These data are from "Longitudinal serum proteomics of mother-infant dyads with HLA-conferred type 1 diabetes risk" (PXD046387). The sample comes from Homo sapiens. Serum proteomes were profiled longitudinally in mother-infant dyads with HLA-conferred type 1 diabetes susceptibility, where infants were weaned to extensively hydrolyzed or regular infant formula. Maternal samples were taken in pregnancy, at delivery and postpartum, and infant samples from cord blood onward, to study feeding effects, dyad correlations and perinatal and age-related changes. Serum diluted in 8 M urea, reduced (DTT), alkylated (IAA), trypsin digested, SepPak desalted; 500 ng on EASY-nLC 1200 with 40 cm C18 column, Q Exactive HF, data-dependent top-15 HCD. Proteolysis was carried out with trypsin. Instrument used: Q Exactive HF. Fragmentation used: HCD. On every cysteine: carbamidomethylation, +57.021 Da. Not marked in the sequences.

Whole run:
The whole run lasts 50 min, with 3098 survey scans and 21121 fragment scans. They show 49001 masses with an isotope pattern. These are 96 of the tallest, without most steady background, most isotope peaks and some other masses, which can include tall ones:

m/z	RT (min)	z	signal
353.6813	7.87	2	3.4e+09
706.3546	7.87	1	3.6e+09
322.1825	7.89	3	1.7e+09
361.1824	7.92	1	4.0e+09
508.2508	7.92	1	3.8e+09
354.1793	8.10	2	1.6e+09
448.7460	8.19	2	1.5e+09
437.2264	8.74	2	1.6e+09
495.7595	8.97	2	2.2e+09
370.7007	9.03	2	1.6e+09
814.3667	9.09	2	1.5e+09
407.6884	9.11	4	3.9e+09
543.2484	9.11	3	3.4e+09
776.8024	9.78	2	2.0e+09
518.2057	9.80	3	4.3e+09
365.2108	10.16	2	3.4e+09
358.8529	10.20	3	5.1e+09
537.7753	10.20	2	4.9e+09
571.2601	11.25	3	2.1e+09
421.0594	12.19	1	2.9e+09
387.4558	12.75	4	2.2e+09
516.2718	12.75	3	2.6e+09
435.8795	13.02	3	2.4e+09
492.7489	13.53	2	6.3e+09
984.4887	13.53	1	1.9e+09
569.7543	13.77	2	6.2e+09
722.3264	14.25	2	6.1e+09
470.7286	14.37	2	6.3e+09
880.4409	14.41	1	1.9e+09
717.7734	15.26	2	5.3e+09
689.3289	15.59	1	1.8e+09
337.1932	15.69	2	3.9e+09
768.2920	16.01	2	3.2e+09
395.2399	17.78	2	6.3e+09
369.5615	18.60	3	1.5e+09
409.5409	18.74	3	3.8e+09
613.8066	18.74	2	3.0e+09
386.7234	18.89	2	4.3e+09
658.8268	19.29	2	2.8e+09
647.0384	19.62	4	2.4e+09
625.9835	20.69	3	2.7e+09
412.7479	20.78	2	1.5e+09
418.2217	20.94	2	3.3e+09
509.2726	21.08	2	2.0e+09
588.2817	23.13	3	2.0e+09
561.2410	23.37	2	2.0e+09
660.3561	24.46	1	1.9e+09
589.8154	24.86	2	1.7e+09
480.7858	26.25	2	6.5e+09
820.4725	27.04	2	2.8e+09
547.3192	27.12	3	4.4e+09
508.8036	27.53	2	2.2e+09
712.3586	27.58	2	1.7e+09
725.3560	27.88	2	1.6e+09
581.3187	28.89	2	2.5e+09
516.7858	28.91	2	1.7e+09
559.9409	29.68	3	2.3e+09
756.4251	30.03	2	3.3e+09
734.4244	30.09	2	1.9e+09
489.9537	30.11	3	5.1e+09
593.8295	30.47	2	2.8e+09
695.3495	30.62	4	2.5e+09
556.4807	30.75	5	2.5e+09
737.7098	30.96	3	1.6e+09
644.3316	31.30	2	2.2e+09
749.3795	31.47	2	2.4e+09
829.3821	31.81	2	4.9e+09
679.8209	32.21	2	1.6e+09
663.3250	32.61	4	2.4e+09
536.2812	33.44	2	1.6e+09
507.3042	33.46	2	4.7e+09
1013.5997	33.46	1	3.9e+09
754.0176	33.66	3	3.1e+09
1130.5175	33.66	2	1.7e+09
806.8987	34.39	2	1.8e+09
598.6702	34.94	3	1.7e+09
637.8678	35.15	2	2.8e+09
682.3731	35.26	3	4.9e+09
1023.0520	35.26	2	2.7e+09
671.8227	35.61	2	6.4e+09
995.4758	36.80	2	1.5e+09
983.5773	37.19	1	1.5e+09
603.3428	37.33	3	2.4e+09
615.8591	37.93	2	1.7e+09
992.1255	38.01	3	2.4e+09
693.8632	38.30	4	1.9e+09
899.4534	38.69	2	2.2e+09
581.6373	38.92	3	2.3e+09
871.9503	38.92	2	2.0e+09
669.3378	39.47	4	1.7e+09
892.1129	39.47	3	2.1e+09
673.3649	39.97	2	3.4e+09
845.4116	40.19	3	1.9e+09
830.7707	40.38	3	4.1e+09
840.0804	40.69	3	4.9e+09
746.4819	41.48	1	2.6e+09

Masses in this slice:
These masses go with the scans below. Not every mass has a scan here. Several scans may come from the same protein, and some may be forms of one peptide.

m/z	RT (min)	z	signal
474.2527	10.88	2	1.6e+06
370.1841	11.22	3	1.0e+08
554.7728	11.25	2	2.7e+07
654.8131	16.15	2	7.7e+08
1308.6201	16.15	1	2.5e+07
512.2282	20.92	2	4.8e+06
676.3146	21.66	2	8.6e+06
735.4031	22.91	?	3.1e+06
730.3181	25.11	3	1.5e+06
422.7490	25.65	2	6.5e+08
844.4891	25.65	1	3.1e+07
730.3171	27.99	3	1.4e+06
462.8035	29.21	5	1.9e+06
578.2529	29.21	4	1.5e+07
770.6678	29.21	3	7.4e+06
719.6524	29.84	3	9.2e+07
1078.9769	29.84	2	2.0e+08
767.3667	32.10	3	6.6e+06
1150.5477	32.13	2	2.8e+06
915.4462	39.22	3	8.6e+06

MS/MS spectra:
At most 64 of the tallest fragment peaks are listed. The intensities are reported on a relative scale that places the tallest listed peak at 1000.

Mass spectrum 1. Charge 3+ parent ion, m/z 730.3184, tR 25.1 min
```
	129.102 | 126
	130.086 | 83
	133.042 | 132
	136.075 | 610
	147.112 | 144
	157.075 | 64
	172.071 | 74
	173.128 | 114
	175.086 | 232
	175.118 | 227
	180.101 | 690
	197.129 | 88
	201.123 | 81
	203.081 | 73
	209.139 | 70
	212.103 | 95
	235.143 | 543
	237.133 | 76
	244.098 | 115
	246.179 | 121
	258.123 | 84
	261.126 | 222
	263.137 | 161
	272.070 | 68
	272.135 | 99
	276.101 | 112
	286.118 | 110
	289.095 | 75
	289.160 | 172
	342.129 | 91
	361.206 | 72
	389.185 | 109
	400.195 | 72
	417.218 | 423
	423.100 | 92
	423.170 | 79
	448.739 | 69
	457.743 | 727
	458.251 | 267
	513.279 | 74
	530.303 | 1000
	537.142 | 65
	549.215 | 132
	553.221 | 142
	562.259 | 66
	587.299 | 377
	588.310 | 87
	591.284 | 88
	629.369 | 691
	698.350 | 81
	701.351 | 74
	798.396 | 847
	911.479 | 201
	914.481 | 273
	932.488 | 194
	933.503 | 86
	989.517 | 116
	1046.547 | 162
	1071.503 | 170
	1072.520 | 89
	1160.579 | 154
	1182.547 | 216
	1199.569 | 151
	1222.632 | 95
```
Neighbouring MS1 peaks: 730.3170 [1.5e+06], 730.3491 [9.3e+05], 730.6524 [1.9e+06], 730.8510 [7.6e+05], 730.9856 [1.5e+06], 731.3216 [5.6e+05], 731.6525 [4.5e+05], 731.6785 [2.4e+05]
Top candidate: VYCDM[+15.9949]NTENGGW[+15.9949]TVIQNR
Estimated probability: 0.75
Also possible: anything else (0.25)
Source protein: Fibrinogen beta chain (FGB, P02675), if the peptide is right
Peak assignments:
m/z 133.042: imm. C(cam)
m/z 136.075: imm. Y
m/z 172.071: internal NG
m/z 173.128: internal TV-CO
m/z 175.118: y1
m/z 201.123: internal TV
m/z 235.143: a2
m/z 263.137: b2
m/z 272.135: y2-NH3
m/z 289.160: y2
m/z 400.195: y3-NH3
m/z 417.218: y3
m/z 423.100: internal CDM[+15.9949]
m/z 423.170: b3
m/z 457.743: y7-H2O^2+
m/z 513.279: y4-NH3
m/z 530.303: y4
m/z 537.142: internal CDM[+15.9949]N
m/z 629.369: y5
m/z 914.481: y7-H2O
m/z 932.488: y7
m/z 989.517: y8
m/z 1046.547: y9
m/z 1160.579: y10

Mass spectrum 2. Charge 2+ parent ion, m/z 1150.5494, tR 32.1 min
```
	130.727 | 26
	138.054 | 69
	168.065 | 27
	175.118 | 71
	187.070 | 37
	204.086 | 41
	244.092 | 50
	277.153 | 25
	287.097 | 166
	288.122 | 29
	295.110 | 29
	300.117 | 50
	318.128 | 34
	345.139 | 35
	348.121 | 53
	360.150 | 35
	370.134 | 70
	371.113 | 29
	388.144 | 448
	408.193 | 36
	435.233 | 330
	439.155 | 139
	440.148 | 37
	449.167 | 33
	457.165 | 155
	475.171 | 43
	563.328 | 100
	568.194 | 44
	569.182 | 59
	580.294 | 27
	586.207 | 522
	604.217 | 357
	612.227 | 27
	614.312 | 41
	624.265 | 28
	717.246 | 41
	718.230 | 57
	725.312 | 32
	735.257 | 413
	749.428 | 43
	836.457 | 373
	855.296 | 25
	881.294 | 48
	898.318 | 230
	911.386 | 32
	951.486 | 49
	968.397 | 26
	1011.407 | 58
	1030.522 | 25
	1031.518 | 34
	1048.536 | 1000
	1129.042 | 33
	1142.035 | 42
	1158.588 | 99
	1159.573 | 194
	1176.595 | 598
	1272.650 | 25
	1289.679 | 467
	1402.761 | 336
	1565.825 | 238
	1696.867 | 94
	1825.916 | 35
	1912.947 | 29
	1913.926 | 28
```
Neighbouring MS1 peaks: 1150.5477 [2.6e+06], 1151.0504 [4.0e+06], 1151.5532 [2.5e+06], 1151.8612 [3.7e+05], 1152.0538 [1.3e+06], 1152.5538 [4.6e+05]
Top candidate: [+43.0058]-GGETSEMYLIQPDSSVKPYR
Estimated probability: 0.90
Source protein: Fibrinogen beta chain (FGB, P02675)
Peak assignments:
m/z 175.118: y1
m/z 187.070: internal GE
m/z 277.153: internal YL
m/z 287.097: b3
m/z 295.110: internal MY
m/z 300.117: internal PDS
m/z 318.128: internal ETS
m/z 348.121: internal SEM
m/z 360.150: a4
m/z 370.134: b4-H2O
m/z 388.144: b4
m/z 408.193: internal MYL
m/z 435.233: y3
m/z 449.167: internal TSEM
m/z 457.165: b5-H2O
m/z 563.328: y4
m/z 580.294: y10-NH3^2+
m/z 586.207: b6-H2O
m/z 604.217: b6
m/z 614.312: internal PDSSVK
m/z 717.246: b7-H2O
m/z 735.257: b7
m/z 749.428: y6
m/z 836.457: y7
m/z 898.318: b8
m/z 951.486: y8
m/z 1011.407: b9
m/z 1030.522: y9-H2O
m/z 1031.518: y9-NH3
m/z 1048.536: y9
m/z 1142.035: parent-NH3^2+
m/z 1158.588: y10-H2O
m/z 1159.573: y10-NH3
m/z 1176.595: y10
m/z 1272.650: y11-NH3
m/z 1289.679: y11
m/z 1402.761: y12
m/z 1565.825: y13
m/z 1696.867: y14
m/z 1825.916: y15
m/z 1912.947: y16

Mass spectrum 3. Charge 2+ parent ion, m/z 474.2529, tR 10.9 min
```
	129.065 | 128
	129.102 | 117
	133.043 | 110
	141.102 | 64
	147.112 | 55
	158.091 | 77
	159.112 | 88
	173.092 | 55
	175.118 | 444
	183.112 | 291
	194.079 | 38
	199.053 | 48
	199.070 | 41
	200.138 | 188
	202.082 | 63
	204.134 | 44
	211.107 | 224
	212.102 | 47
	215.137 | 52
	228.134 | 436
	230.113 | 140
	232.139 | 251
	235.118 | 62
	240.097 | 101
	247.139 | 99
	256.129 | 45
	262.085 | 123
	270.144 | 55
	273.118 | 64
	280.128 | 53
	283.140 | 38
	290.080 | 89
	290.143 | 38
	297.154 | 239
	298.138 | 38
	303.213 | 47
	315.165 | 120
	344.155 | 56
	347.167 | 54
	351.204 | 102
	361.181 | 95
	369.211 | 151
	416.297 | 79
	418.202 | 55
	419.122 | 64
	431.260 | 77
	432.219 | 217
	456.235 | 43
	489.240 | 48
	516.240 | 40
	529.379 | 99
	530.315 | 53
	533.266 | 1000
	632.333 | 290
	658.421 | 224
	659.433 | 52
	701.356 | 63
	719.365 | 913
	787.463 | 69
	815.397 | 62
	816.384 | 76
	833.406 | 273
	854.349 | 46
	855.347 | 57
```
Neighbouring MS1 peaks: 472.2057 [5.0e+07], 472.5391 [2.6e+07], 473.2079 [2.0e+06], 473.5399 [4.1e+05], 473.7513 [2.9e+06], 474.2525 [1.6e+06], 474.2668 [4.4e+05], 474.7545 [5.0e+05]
Top candidate: CEEIIRK
Estimated probability: 0.90
Source protein: Fibrinogen beta chain (FGB, P02675) (or a close relative)
Peak assignments:
m/z 129.102: y1-H2O
m/z 133.043: a1
m/z 147.112: y1
m/z 262.085: a2
m/z 290.080: b2
m/z 303.213: y2
m/z 416.297: y3
m/z 419.122: b3
m/z 529.379: y4
m/z 658.421: y5
m/z 787.463: y6

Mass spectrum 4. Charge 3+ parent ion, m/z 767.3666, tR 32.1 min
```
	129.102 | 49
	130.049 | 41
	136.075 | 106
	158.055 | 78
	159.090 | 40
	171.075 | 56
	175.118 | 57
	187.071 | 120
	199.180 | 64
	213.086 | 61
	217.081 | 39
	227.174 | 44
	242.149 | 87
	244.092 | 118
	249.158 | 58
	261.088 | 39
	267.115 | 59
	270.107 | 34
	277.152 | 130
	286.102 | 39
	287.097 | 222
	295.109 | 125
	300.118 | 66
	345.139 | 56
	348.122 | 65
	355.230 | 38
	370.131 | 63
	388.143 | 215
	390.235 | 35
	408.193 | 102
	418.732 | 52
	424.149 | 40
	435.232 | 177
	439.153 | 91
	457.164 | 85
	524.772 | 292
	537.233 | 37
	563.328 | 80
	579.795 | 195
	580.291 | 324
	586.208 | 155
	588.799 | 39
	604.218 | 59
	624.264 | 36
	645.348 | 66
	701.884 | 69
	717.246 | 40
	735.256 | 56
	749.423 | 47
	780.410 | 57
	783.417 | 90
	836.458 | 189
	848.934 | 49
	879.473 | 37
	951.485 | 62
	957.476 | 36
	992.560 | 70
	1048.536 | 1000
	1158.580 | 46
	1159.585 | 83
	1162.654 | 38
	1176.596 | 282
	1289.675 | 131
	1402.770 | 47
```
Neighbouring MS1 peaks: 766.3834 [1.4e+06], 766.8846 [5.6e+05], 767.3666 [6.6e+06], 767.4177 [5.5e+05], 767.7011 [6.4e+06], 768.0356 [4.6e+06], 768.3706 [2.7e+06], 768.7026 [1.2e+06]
Same neutral mass as scan 2, at another charge and at about the same time. Shared peaks include that scan's y4, y6, y7, y8, y9, y10, y11 and y12.
Top candidate: [+43.0058]-GGETSEMYLIQPDSSVKPYR
Estimated probability: 0.90
Source protein: Fibrinogen beta chain (FGB, P02675)
Peak assignments:
m/z 136.075: imm. Y
m/z 158.055: b2
m/z 175.118: y1
m/z 187.071: internal GE
m/z 199.180: internal LI-CO
m/z 213.086: internal PD
m/z 217.081: internal SE
m/z 227.174: internal LI
m/z 242.149: internal IQ
m/z 249.158: internal YL-CO
m/z 261.088: internal EM
m/z 267.115: internal MY-CO
m/z 277.152: internal YL
m/z 287.097: b3
m/z 295.109: internal MY
m/z 300.118: internal PDS
m/z 348.122: internal SEM
m/z 355.230: internal LIQ
m/z 370.131: b4-H2O
m/z 388.143: b4
m/z 390.235: internal YLI
m/z 408.193: internal MYL
m/z 418.732: y7^2+
m/z 424.149: internal EMY
m/z 435.232: y3
m/z 457.164: b5-H2O
m/z 524.772: y9^2+
m/z 537.233: internal EMYL
m/z 563.328: y4
m/z 579.795: y10-H2O^2+
m/z 580.291: y10-NH3^2+
m/z 586.208: b6-H2O
m/z 588.799: y10^2+
m/z 604.218: b6
m/z 645.348: y11^2+
m/z 701.884: y12^2+
m/z 717.246: b7-H2O
m/z 735.256: b7
m/z 749.423: y6
m/z 783.417: y13^2+
m/z 836.458: y7
m/z 848.934: y14^2+
m/z 951.485: y8
m/z 1048.536: y9
m/z 1158.580: y10-H2O
m/z 1176.596: y10
m/z 1289.675: y11
m/z 1402.770: y12

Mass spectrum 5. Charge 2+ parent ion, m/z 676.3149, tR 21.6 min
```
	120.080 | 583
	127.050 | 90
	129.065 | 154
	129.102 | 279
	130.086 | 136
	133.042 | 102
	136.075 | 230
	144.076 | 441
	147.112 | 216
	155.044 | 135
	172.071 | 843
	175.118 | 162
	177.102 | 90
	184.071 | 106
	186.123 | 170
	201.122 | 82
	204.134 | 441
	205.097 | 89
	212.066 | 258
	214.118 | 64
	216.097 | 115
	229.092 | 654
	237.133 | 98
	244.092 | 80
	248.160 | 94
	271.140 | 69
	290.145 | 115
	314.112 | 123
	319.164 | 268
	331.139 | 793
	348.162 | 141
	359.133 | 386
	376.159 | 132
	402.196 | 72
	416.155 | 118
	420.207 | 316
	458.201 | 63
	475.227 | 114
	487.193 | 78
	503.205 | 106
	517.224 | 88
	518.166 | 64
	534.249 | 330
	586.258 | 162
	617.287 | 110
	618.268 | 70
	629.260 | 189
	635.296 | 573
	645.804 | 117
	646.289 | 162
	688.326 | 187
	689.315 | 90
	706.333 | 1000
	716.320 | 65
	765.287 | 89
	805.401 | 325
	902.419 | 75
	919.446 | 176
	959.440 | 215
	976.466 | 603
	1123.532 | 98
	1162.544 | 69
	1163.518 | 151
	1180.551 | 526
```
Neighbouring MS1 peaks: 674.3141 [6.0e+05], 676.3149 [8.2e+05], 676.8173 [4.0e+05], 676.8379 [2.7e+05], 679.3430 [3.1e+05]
Top candidate: [+43.0058]-QGFGNVATNTDGK
Estimated probability: 0.75
Also possible: anything else (0.25)
Source protein: Fibrinogen beta chain (FGB, P02675), if the peptide is right
Peak assignments:
m/z 120.080: imm. F
m/z 129.102: y1-H2O
m/z 130.086: y1-NH3
m/z 144.076: a1
m/z 147.112: y1
m/z 172.071: b1
m/z 177.102: internal GF-CO
m/z 186.123: y2-H2O
m/z 204.134: y2
m/z 205.097: internal GF
m/z 212.066: b2-NH3
m/z 214.118: internal NV
m/z 216.097: internal TN
m/z 229.092: b2
m/z 271.140: internal GNV
m/z 348.162: a3
m/z 359.133: b3-NH3
m/z 376.159: b3
m/z 402.196: y4-H2O
m/z 416.155: b4-NH3
m/z 420.207: y4
m/z 517.224: y5-NH3
m/z 534.249: y5
m/z 617.287: y6-H2O
m/z 618.268: y6-NH3
m/z 629.260: b6-NH3
m/z 635.296: y6
m/z 646.289: b6
m/z 688.326: y7-H2O
m/z 706.333: y7
m/z 805.401: y8
m/z 902.419: y9-NH3
m/z 919.446: y9
m/z 959.440: y10-NH3
m/z 976.466: y10
m/z 1123.532: y11
m/z 1162.544: y12-H2O
m/z 1163.518: y12-NH3
m/z 1180.551: y12

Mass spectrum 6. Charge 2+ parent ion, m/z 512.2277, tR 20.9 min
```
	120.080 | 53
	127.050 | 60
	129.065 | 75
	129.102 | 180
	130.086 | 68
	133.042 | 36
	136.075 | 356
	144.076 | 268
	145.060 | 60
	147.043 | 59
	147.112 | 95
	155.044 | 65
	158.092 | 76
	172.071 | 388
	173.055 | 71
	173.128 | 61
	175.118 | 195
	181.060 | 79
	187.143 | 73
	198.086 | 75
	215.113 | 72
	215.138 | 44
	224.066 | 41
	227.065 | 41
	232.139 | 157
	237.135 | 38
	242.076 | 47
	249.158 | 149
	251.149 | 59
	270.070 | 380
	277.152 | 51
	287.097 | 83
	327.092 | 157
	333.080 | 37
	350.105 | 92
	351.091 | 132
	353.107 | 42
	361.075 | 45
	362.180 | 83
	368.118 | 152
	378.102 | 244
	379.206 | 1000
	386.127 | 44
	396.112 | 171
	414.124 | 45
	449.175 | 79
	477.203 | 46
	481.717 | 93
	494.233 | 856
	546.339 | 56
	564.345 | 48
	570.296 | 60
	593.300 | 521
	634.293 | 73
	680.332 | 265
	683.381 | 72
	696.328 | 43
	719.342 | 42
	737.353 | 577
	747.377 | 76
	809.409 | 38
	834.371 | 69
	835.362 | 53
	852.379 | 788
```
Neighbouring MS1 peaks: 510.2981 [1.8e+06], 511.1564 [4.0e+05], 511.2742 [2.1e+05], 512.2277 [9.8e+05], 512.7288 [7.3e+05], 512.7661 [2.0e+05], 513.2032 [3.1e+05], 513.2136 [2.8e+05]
Top candidate: [+43.0058]-QDGSVDFGR
Estimated probability: 0.75
Also possible: anything else (0.25)
Source protein: Fibrinogen beta chain (FGB, P02675), if the peptide is right
Peak assignments:
m/z 120.080: imm. F
m/z 127.050: internal GS-H2O
m/z 144.076: a1
m/z 145.060: internal GS
m/z 158.092: y1-NH3
m/z 172.071: b1
m/z 173.055: internal DG
m/z 175.118: y1
m/z 215.113: y2-NH3
m/z 232.139: y2
m/z 270.070: b2-NH3
m/z 287.097: b2
m/z 327.092: b3-NH3
m/z 362.180: y3-NH3
m/z 379.206: y3
m/z 414.124: b4-NH3
m/z 477.203: y4-NH3
m/z 494.233: y4
m/z 593.300: y5
m/z 680.332: y6
m/z 719.342: y7-H2O
m/z 737.353: y7
m/z 834.371: y8-H2O
m/z 852.379: y8

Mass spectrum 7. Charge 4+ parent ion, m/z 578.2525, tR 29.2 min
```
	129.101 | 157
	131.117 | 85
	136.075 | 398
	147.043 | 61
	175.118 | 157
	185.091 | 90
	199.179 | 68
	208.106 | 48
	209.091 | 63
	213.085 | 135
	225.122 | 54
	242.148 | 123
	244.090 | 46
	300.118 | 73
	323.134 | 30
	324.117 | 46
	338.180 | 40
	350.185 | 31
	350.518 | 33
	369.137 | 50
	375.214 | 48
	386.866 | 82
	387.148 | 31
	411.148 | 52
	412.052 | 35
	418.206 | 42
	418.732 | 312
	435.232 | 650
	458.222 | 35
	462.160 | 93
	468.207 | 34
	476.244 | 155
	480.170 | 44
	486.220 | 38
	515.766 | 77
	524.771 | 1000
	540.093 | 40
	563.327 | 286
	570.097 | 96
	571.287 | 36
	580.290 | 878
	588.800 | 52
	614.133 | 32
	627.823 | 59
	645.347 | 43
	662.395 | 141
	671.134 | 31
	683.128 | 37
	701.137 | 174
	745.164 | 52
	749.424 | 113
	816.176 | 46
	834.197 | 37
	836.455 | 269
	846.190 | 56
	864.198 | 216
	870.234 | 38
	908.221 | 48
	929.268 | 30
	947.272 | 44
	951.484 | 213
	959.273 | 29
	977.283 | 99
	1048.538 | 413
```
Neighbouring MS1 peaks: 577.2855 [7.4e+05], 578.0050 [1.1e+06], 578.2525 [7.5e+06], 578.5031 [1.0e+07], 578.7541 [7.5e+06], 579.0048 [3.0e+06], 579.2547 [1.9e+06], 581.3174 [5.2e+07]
Relative to scan 2, the neutral mass is about 9.90 Da heavier. Recurring here: scan 2's y1, y3, y4, y6, y7, y8 and y9. Moved by the same mass: that scan's b7 to 745.164, b8 to 908.221.
Top candidate: GGETSEMYLIQPDSSVKPYR + an iron(III) ion in place of three protons (+52.911 Da) (site open)
Estimated probability: 0.90
Source protein: Fibrinogen beta chain (FGB, P02675)
Peak assignments:
m/z 136.075: imm. Y
m/z 175.118: y1
m/z 185.091: internal PD-CO
m/z 213.085: internal PD
m/z 242.148: internal IQ
m/z 244.090: b3
m/z 300.118: internal PDS
m/z 338.180: y2
m/z 350.185: y9^3+
m/z 350.518: y9^3+ 13C
m/z 375.214: y6^2+
m/z 387.148: internal PDSS
m/z 418.206: y3-NH3
m/z 418.732: y7^2+
m/z 435.232: y3
m/z 476.244: y8^2+
m/z 486.220: internal PDSSV
m/z 515.766: y9-H2O^2+
m/z 524.771: y9^2+
m/z 563.327: y4
m/z 580.290: y10-NH3^2+
m/z 588.800: y10^2+
m/z 645.347: y11^2+
m/z 662.395: y5
m/z 745.164: b7
m/z 749.424: y6
m/z 836.455: y7
m/z 908.221: b8
m/z 951.484: y8
m/z 1048.538: y9

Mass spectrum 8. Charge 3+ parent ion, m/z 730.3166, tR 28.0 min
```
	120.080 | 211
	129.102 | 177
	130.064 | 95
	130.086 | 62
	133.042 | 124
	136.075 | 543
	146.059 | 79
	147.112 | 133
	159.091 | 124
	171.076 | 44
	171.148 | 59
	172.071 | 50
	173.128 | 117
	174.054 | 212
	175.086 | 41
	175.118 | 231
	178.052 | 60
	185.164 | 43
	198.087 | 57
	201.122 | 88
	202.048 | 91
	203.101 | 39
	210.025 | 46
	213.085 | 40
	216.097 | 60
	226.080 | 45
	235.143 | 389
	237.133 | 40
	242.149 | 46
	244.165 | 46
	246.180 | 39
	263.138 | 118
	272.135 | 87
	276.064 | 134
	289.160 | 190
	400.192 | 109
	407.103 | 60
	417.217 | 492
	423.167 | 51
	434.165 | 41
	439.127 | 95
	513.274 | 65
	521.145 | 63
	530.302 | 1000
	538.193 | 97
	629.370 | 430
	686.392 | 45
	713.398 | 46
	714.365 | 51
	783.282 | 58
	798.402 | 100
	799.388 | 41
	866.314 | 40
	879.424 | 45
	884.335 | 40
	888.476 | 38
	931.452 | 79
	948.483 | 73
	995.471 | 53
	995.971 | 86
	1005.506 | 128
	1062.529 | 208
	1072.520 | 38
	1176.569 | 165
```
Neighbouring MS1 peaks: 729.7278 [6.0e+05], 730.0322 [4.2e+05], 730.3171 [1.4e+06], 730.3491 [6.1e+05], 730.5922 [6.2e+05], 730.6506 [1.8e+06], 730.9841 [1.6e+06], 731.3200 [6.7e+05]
Top candidate: VYCDMNTENGGW[+31.9898]TVIQNR
Estimated probability: 0.90
Source protein: Fibrinogen beta chain (FGB, P02675)
Peak assignments:
m/z 133.042: imm. C(cam)
m/z 136.075: imm. Y
m/z 159.091: imm. W
m/z 172.071: internal NG
m/z 173.128: internal TV-CO
m/z 175.118: y1
m/z 198.087: internal NT-H2O
m/z 201.122: internal TV
m/z 216.097: internal NT
m/z 235.143: a2
m/z 242.149: internal IQ
m/z 263.138: b2
m/z 272.135: y2-NH3
m/z 276.064: internal CD
m/z 289.160: y2
m/z 400.192: y3-NH3
m/z 407.103: internal CDM
m/z 417.217: y3
m/z 423.167: b3
m/z 434.165: internal GGW[+31.9898]T
m/z 439.127: internal YCD
m/z 513.274: y4-NH3
m/z 521.145: internal CDMN
m/z 530.302: y4
m/z 538.193: b4
m/z 629.370: y5
m/z 783.282: b6
m/z 866.314: b7-H2O
m/z 931.452: y7-NH3
m/z 948.483: y7
m/z 1005.506: y8
m/z 1062.529: y9
m/z 1176.569: y10

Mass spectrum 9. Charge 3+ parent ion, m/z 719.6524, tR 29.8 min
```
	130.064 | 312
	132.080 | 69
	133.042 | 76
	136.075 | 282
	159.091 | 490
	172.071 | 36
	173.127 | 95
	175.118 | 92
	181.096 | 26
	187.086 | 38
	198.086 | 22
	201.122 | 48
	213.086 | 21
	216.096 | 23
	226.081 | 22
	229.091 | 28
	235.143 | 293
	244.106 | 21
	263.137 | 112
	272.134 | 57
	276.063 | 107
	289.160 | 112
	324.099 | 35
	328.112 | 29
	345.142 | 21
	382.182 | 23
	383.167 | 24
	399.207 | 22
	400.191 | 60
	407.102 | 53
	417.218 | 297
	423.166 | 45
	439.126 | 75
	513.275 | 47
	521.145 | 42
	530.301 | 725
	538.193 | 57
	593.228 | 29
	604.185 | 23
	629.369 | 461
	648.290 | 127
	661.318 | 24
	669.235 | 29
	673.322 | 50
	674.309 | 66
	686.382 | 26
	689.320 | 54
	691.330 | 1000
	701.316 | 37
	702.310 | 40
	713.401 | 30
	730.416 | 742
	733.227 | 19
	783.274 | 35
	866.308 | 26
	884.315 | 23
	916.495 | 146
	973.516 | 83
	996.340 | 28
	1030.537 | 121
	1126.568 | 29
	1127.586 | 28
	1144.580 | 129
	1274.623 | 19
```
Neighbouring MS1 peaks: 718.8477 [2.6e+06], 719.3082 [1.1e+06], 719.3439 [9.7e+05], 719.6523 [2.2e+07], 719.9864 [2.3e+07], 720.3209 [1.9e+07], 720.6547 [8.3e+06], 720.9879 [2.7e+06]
Relative to scan 8, the neutral mass is about 31.99 Da lighter. Recurring here: that scan's b3, b4, b6, y1, y2, y3, y4 and y5. Moved by the same mass: that scan's y7 to 916.495, y8 to 973.516, y9 to 1030.537, y10 to 1144.580.
Top candidate: VYCDMNTENGGWTVIQNR
Estimated probability: 0.99
Source protein: Fibrinogen beta chain (FGB, P02675)
Peak assignments:
m/z 133.042: imm. C(cam)
m/z 136.075: imm. Y
m/z 159.091: imm. W
m/z 172.071: internal NG
m/z 173.127: internal TV-CO
m/z 175.118: y1
m/z 198.086: internal NT-H2O
m/z 201.122: internal TV
m/z 216.096: internal NT
m/z 229.091: internal NGG
m/z 235.143: a2
m/z 244.106: internal GW
m/z 263.137: b2
m/z 272.134: y2-NH3
m/z 276.063: internal CD
m/z 289.160: y2
m/z 324.099: internal YC
m/z 399.207: y3-H2O
m/z 400.191: y3-NH3
m/z 407.102: internal CDM
m/z 417.218: y3
m/z 423.166: b3
m/z 439.126: internal YCD
m/z 513.275: y4-NH3
m/z 521.145: internal CDMN
m/z 530.301: y4
m/z 538.193: b4
m/z 629.369: y5
m/z 669.235: b5
m/z 730.416: y6
m/z 783.274: b6
m/z 866.308: b7-H2O
m/z 884.315: b7
m/z 916.495: y7
m/z 973.516: y8
m/z 996.340: b8-NH3
m/z 1030.537: y9
m/z 1126.568: y10-H2O
m/z 1144.580: y10

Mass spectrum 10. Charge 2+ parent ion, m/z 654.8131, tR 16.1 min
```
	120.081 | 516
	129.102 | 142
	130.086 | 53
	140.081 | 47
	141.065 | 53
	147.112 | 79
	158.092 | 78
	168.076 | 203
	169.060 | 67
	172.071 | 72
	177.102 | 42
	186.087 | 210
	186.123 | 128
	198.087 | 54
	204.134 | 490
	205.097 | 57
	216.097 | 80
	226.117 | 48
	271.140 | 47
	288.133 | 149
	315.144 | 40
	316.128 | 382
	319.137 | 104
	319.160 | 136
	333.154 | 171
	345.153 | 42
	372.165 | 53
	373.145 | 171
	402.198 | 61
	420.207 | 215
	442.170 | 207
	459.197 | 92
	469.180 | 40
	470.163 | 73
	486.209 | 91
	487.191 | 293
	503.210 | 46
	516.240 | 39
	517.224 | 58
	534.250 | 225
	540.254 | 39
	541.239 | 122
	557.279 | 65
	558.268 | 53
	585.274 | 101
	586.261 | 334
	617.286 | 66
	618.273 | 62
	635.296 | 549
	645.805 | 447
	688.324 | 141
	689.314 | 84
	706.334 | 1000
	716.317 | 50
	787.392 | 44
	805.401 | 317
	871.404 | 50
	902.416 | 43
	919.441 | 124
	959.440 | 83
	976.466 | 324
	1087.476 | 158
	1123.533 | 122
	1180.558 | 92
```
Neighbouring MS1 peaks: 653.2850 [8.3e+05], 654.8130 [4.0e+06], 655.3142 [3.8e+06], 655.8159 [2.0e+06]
Top candidate: QGFGNVATNTDGK
Estimated probability: 0.99
Source protein: Fibrinogen beta chain (FGB, P02675)
Peak assignments:
m/z 120.081: imm. F
m/z 129.102: y1-H2O
m/z 130.086: y1-NH3
m/z 147.112: y1
m/z 158.092: a2
m/z 168.076: b2-H2O
m/z 169.060: b2-NH3
m/z 172.071: internal GN
m/z 177.102: internal GF-CO
m/z 186.087: b2
m/z 186.123: y2-H2O
m/z 198.087: internal TN-H2O
m/z 204.134: y2
m/z 205.097: internal GF
m/z 216.097: internal TN
m/z 271.140: internal GNV
m/z 315.144: b3-H2O
m/z 316.128: b3-NH3
m/z 319.137: internal FGN
m/z 319.160: y3
m/z 333.154: b3
m/z 372.165: b4-H2O
m/z 373.145: b4-NH3
m/z 402.198: y4-H2O
m/z 420.207: y4
m/z 486.209: b5-H2O
m/z 487.191: b5-NH3
m/z 516.240: y5-H2O
m/z 517.224: y5-NH3
m/z 534.250: y5
m/z 585.274: b6-H2O
m/z 586.261: b6-NH3
m/z 617.286: y6-H2O
m/z 618.273: y6-NH3
m/z 635.296: y6
m/z 645.805: parent-H2O^2+
m/z 688.324: y7-H2O
m/z 689.314: y7-NH3
m/z 706.334: y7
m/z 787.392: y8-H2O
m/z 805.401: y8
m/z 871.404: b9-H2O
m/z 902.416: y9-NH3
m/z 919.441: y9
m/z 959.440: y10-NH3
m/z 976.466: y10
m/z 1087.476: b11-H2O
m/z 1123.533: y11
m/z 1180.558: y12

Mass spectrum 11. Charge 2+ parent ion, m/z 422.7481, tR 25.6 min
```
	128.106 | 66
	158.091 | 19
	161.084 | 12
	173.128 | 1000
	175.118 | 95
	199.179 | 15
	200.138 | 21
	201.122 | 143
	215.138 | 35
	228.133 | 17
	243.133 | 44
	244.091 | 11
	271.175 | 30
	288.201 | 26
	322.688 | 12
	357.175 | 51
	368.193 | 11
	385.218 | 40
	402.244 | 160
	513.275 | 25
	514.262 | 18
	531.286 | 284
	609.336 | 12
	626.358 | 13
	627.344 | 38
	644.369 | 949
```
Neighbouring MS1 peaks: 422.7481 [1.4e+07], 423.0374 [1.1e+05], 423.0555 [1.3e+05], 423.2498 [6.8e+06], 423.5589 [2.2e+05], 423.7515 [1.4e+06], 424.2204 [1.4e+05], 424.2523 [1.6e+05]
Top candidate: SILENLR
Estimated probability: 0.99
Source protein: Fibrinogen beta chain (FGB, P02675)
Peak assignments:
m/z 158.091: y1-NH3
m/z 173.128: a2
m/z 175.118: y1
m/z 200.138: internal NL-CO
m/z 201.122: b2
m/z 215.138: internal LE-CO
m/z 228.133: internal NL
m/z 243.133: internal LE
m/z 244.091: internal EN
m/z 271.175: y2-NH3
m/z 288.201: y2
m/z 322.688: y5^2+
m/z 357.175: internal LEN
m/z 385.218: y3-NH3
m/z 402.244: y3
m/z 513.275: y4-H2O
m/z 514.262: y4-NH3
m/z 531.286: y4
m/z 626.358: y5-H2O
m/z 627.344: y5-NH3
m/z 644.369: y5

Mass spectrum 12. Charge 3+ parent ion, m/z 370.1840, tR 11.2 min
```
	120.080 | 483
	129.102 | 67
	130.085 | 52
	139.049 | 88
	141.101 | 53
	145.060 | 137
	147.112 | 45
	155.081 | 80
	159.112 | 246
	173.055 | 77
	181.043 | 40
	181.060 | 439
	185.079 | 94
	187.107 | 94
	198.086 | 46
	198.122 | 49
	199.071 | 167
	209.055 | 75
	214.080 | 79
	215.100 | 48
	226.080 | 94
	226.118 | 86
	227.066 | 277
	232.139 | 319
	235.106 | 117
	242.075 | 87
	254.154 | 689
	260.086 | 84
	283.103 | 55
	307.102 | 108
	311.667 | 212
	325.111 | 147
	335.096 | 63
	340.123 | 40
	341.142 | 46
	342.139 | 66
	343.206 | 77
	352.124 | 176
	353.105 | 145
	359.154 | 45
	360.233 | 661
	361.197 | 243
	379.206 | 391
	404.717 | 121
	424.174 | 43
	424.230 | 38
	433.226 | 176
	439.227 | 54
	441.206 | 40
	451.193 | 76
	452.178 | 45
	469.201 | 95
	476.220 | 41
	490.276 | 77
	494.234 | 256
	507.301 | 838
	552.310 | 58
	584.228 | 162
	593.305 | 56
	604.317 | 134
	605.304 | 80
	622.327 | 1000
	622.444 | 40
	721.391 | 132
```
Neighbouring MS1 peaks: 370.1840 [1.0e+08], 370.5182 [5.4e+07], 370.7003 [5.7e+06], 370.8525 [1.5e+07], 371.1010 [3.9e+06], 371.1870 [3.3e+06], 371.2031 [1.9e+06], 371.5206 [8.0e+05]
Top candidate: QDGSVDFGRK
Estimated probability: 0.99
Source protein: Fibrinogen beta chain (FGB, P02675)
Peak assignments:
m/z 120.080: imm. F
m/z 129.102: y1-H2O
m/z 130.085: y1-NH3
m/z 145.060: internal GS
m/z 147.112: y1
m/z 159.112: internal SV-CO
m/z 173.055: internal DG
m/z 187.107: internal SV
m/z 215.100: internal VD
m/z 226.080: b2-H2O
m/z 227.066: b2-NH3
m/z 242.075: internal DGS-H2O
m/z 254.154: y4^2+
m/z 260.086: internal DGS
m/z 283.103: b3-H2O
m/z 311.667: y5^2+
m/z 343.206: y3-NH3
m/z 359.154: internal DGSV
m/z 360.233: y3
m/z 361.197: y6^2+
m/z 404.717: y7^2+
m/z 433.226: y8^2+
m/z 469.201: b5-H2O
m/z 476.220: internal DFGR
m/z 490.276: y4-NH3
m/z 507.301: y4
m/z 584.228: b6-H2O
m/z 604.317: y5-H2O
m/z 605.304: y5-NH3
m/z 622.327: y5
m/z 721.391: y6

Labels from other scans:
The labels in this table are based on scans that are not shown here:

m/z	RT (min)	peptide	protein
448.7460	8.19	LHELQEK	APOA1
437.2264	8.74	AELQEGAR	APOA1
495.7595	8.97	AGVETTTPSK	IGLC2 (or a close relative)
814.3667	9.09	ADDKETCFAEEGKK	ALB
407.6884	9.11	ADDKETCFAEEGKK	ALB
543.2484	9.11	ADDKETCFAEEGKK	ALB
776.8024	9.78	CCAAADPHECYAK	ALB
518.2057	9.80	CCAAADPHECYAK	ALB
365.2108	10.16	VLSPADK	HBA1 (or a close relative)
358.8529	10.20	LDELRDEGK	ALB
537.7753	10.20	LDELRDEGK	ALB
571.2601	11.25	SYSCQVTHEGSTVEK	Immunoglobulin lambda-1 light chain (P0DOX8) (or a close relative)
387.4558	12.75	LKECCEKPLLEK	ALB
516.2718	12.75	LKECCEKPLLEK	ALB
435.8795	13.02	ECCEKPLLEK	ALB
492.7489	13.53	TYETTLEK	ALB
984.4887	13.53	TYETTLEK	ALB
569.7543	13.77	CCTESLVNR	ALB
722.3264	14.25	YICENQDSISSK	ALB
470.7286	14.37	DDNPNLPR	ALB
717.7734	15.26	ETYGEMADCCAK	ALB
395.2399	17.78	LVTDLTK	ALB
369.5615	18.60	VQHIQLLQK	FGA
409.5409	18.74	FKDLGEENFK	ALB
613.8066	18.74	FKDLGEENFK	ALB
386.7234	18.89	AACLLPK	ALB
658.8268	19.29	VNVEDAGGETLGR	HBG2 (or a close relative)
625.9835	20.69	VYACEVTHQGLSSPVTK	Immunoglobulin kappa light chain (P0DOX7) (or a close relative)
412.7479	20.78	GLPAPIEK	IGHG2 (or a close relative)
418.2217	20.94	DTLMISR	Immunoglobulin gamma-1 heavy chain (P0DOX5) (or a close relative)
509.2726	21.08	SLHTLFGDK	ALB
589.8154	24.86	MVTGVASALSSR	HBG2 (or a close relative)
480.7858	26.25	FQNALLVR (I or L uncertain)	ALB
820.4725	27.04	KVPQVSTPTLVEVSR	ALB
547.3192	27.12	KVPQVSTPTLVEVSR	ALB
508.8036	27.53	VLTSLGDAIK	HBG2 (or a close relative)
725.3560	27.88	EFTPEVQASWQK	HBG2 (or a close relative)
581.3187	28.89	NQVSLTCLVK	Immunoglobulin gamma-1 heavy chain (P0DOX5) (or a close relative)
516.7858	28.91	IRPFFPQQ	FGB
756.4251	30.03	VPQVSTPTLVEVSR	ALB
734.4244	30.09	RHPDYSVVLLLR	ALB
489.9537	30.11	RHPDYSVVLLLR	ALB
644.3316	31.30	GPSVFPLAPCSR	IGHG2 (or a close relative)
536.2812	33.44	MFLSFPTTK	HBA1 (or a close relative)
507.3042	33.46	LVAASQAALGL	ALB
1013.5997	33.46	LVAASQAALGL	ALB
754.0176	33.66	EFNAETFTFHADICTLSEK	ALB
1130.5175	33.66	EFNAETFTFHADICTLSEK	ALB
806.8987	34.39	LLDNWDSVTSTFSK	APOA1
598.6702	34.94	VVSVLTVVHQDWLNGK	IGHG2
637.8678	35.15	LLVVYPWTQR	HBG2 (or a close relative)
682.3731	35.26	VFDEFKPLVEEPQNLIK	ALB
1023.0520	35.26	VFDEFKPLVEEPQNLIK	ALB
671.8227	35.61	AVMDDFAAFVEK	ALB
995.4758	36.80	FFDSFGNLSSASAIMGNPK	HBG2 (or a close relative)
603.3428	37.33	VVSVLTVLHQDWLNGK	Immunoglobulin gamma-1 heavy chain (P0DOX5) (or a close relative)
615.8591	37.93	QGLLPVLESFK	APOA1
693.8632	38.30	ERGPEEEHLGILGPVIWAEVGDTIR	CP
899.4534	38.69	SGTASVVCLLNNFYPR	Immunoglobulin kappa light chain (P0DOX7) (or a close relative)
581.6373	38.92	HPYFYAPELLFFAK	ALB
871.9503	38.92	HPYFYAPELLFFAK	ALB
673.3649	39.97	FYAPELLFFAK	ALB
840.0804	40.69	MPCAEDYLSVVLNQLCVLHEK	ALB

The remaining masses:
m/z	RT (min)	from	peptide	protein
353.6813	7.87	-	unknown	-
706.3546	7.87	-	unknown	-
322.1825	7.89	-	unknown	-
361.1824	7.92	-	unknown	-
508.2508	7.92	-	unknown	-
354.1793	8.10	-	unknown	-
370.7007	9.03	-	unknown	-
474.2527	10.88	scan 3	CEEIIRK	FGB (or a close relative)
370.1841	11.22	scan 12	QDGSVDFGRK	FGB
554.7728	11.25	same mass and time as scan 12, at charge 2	QDGSVDFGRK	FGB
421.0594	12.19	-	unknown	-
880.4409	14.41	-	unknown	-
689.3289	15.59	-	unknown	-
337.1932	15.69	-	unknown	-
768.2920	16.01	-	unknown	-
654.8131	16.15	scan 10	QGFGNVATNTDGK	FGB
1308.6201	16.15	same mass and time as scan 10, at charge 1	QGFGNVATNTDGK	FGB
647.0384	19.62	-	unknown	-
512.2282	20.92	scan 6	[+43.0058]-QDGSVDFGR (uncertain)	FGB, if the peptide is right
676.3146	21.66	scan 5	[+43.0058]-QGFGNVATNTDGK (uncertain)	FGB, if the peptide is right
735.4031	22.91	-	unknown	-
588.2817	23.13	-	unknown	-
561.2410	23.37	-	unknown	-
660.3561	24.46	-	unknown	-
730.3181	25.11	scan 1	VYCDM[+15.9949]NTENGGW[+15.9949]TVIQNR (uncertain)	FGB, if the peptide is right
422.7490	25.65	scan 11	SILENLR	FGB
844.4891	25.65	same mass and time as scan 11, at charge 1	SILENLR	FGB
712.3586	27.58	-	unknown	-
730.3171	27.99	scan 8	VYCDMNTENGGW[+31.9898]TVIQNR	FGB
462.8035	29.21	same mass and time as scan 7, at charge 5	GGETSEMYLIQPDSSVKPYR and an iron(III) ion in place of three protons (+52.911 Da), position not fixed by the fragments	FGB
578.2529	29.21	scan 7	GGETSEMYLIQPDSSVKPYR + an iron(III) ion in place of three protons (+52.911 Da) (site open)	FGB
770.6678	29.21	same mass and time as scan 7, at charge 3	GGETSEMYLIQPDSSVKPYR with an iron(III) ion in place of three protons (+52.911 Da); the site is not settled	FGB
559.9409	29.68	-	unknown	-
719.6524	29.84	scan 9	VYCDMNTENGGWTVIQNR	FGB
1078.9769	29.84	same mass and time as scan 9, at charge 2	VYCDMNTENGGWTVIQNR	FGB
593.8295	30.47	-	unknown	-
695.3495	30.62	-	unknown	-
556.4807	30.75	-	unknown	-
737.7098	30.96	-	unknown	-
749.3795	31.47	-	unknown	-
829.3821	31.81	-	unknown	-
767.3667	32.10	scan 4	[+43.0058]-GGETSEMYLIQPDSSVKPYR	FGB
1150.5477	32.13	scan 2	[+43.0058]-GGETSEMYLIQPDSSVKPYR	FGB
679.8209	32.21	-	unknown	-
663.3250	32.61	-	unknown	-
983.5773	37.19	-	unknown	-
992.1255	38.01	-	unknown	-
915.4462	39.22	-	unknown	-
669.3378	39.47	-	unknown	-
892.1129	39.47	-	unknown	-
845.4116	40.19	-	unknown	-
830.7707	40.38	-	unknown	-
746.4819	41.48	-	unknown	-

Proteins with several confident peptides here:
- Scans 2, 3, 4, 7, 8, 9, 10, 11 and 12: 6 peptides of Fibrinogen beta chain (FGB, P02675). These scans cover residues 200-206, 241-295 and 301-313 of its 491 residues. 1 of the peptides could also come from a close relative. Scans 1, 5 and 6 may belong here too.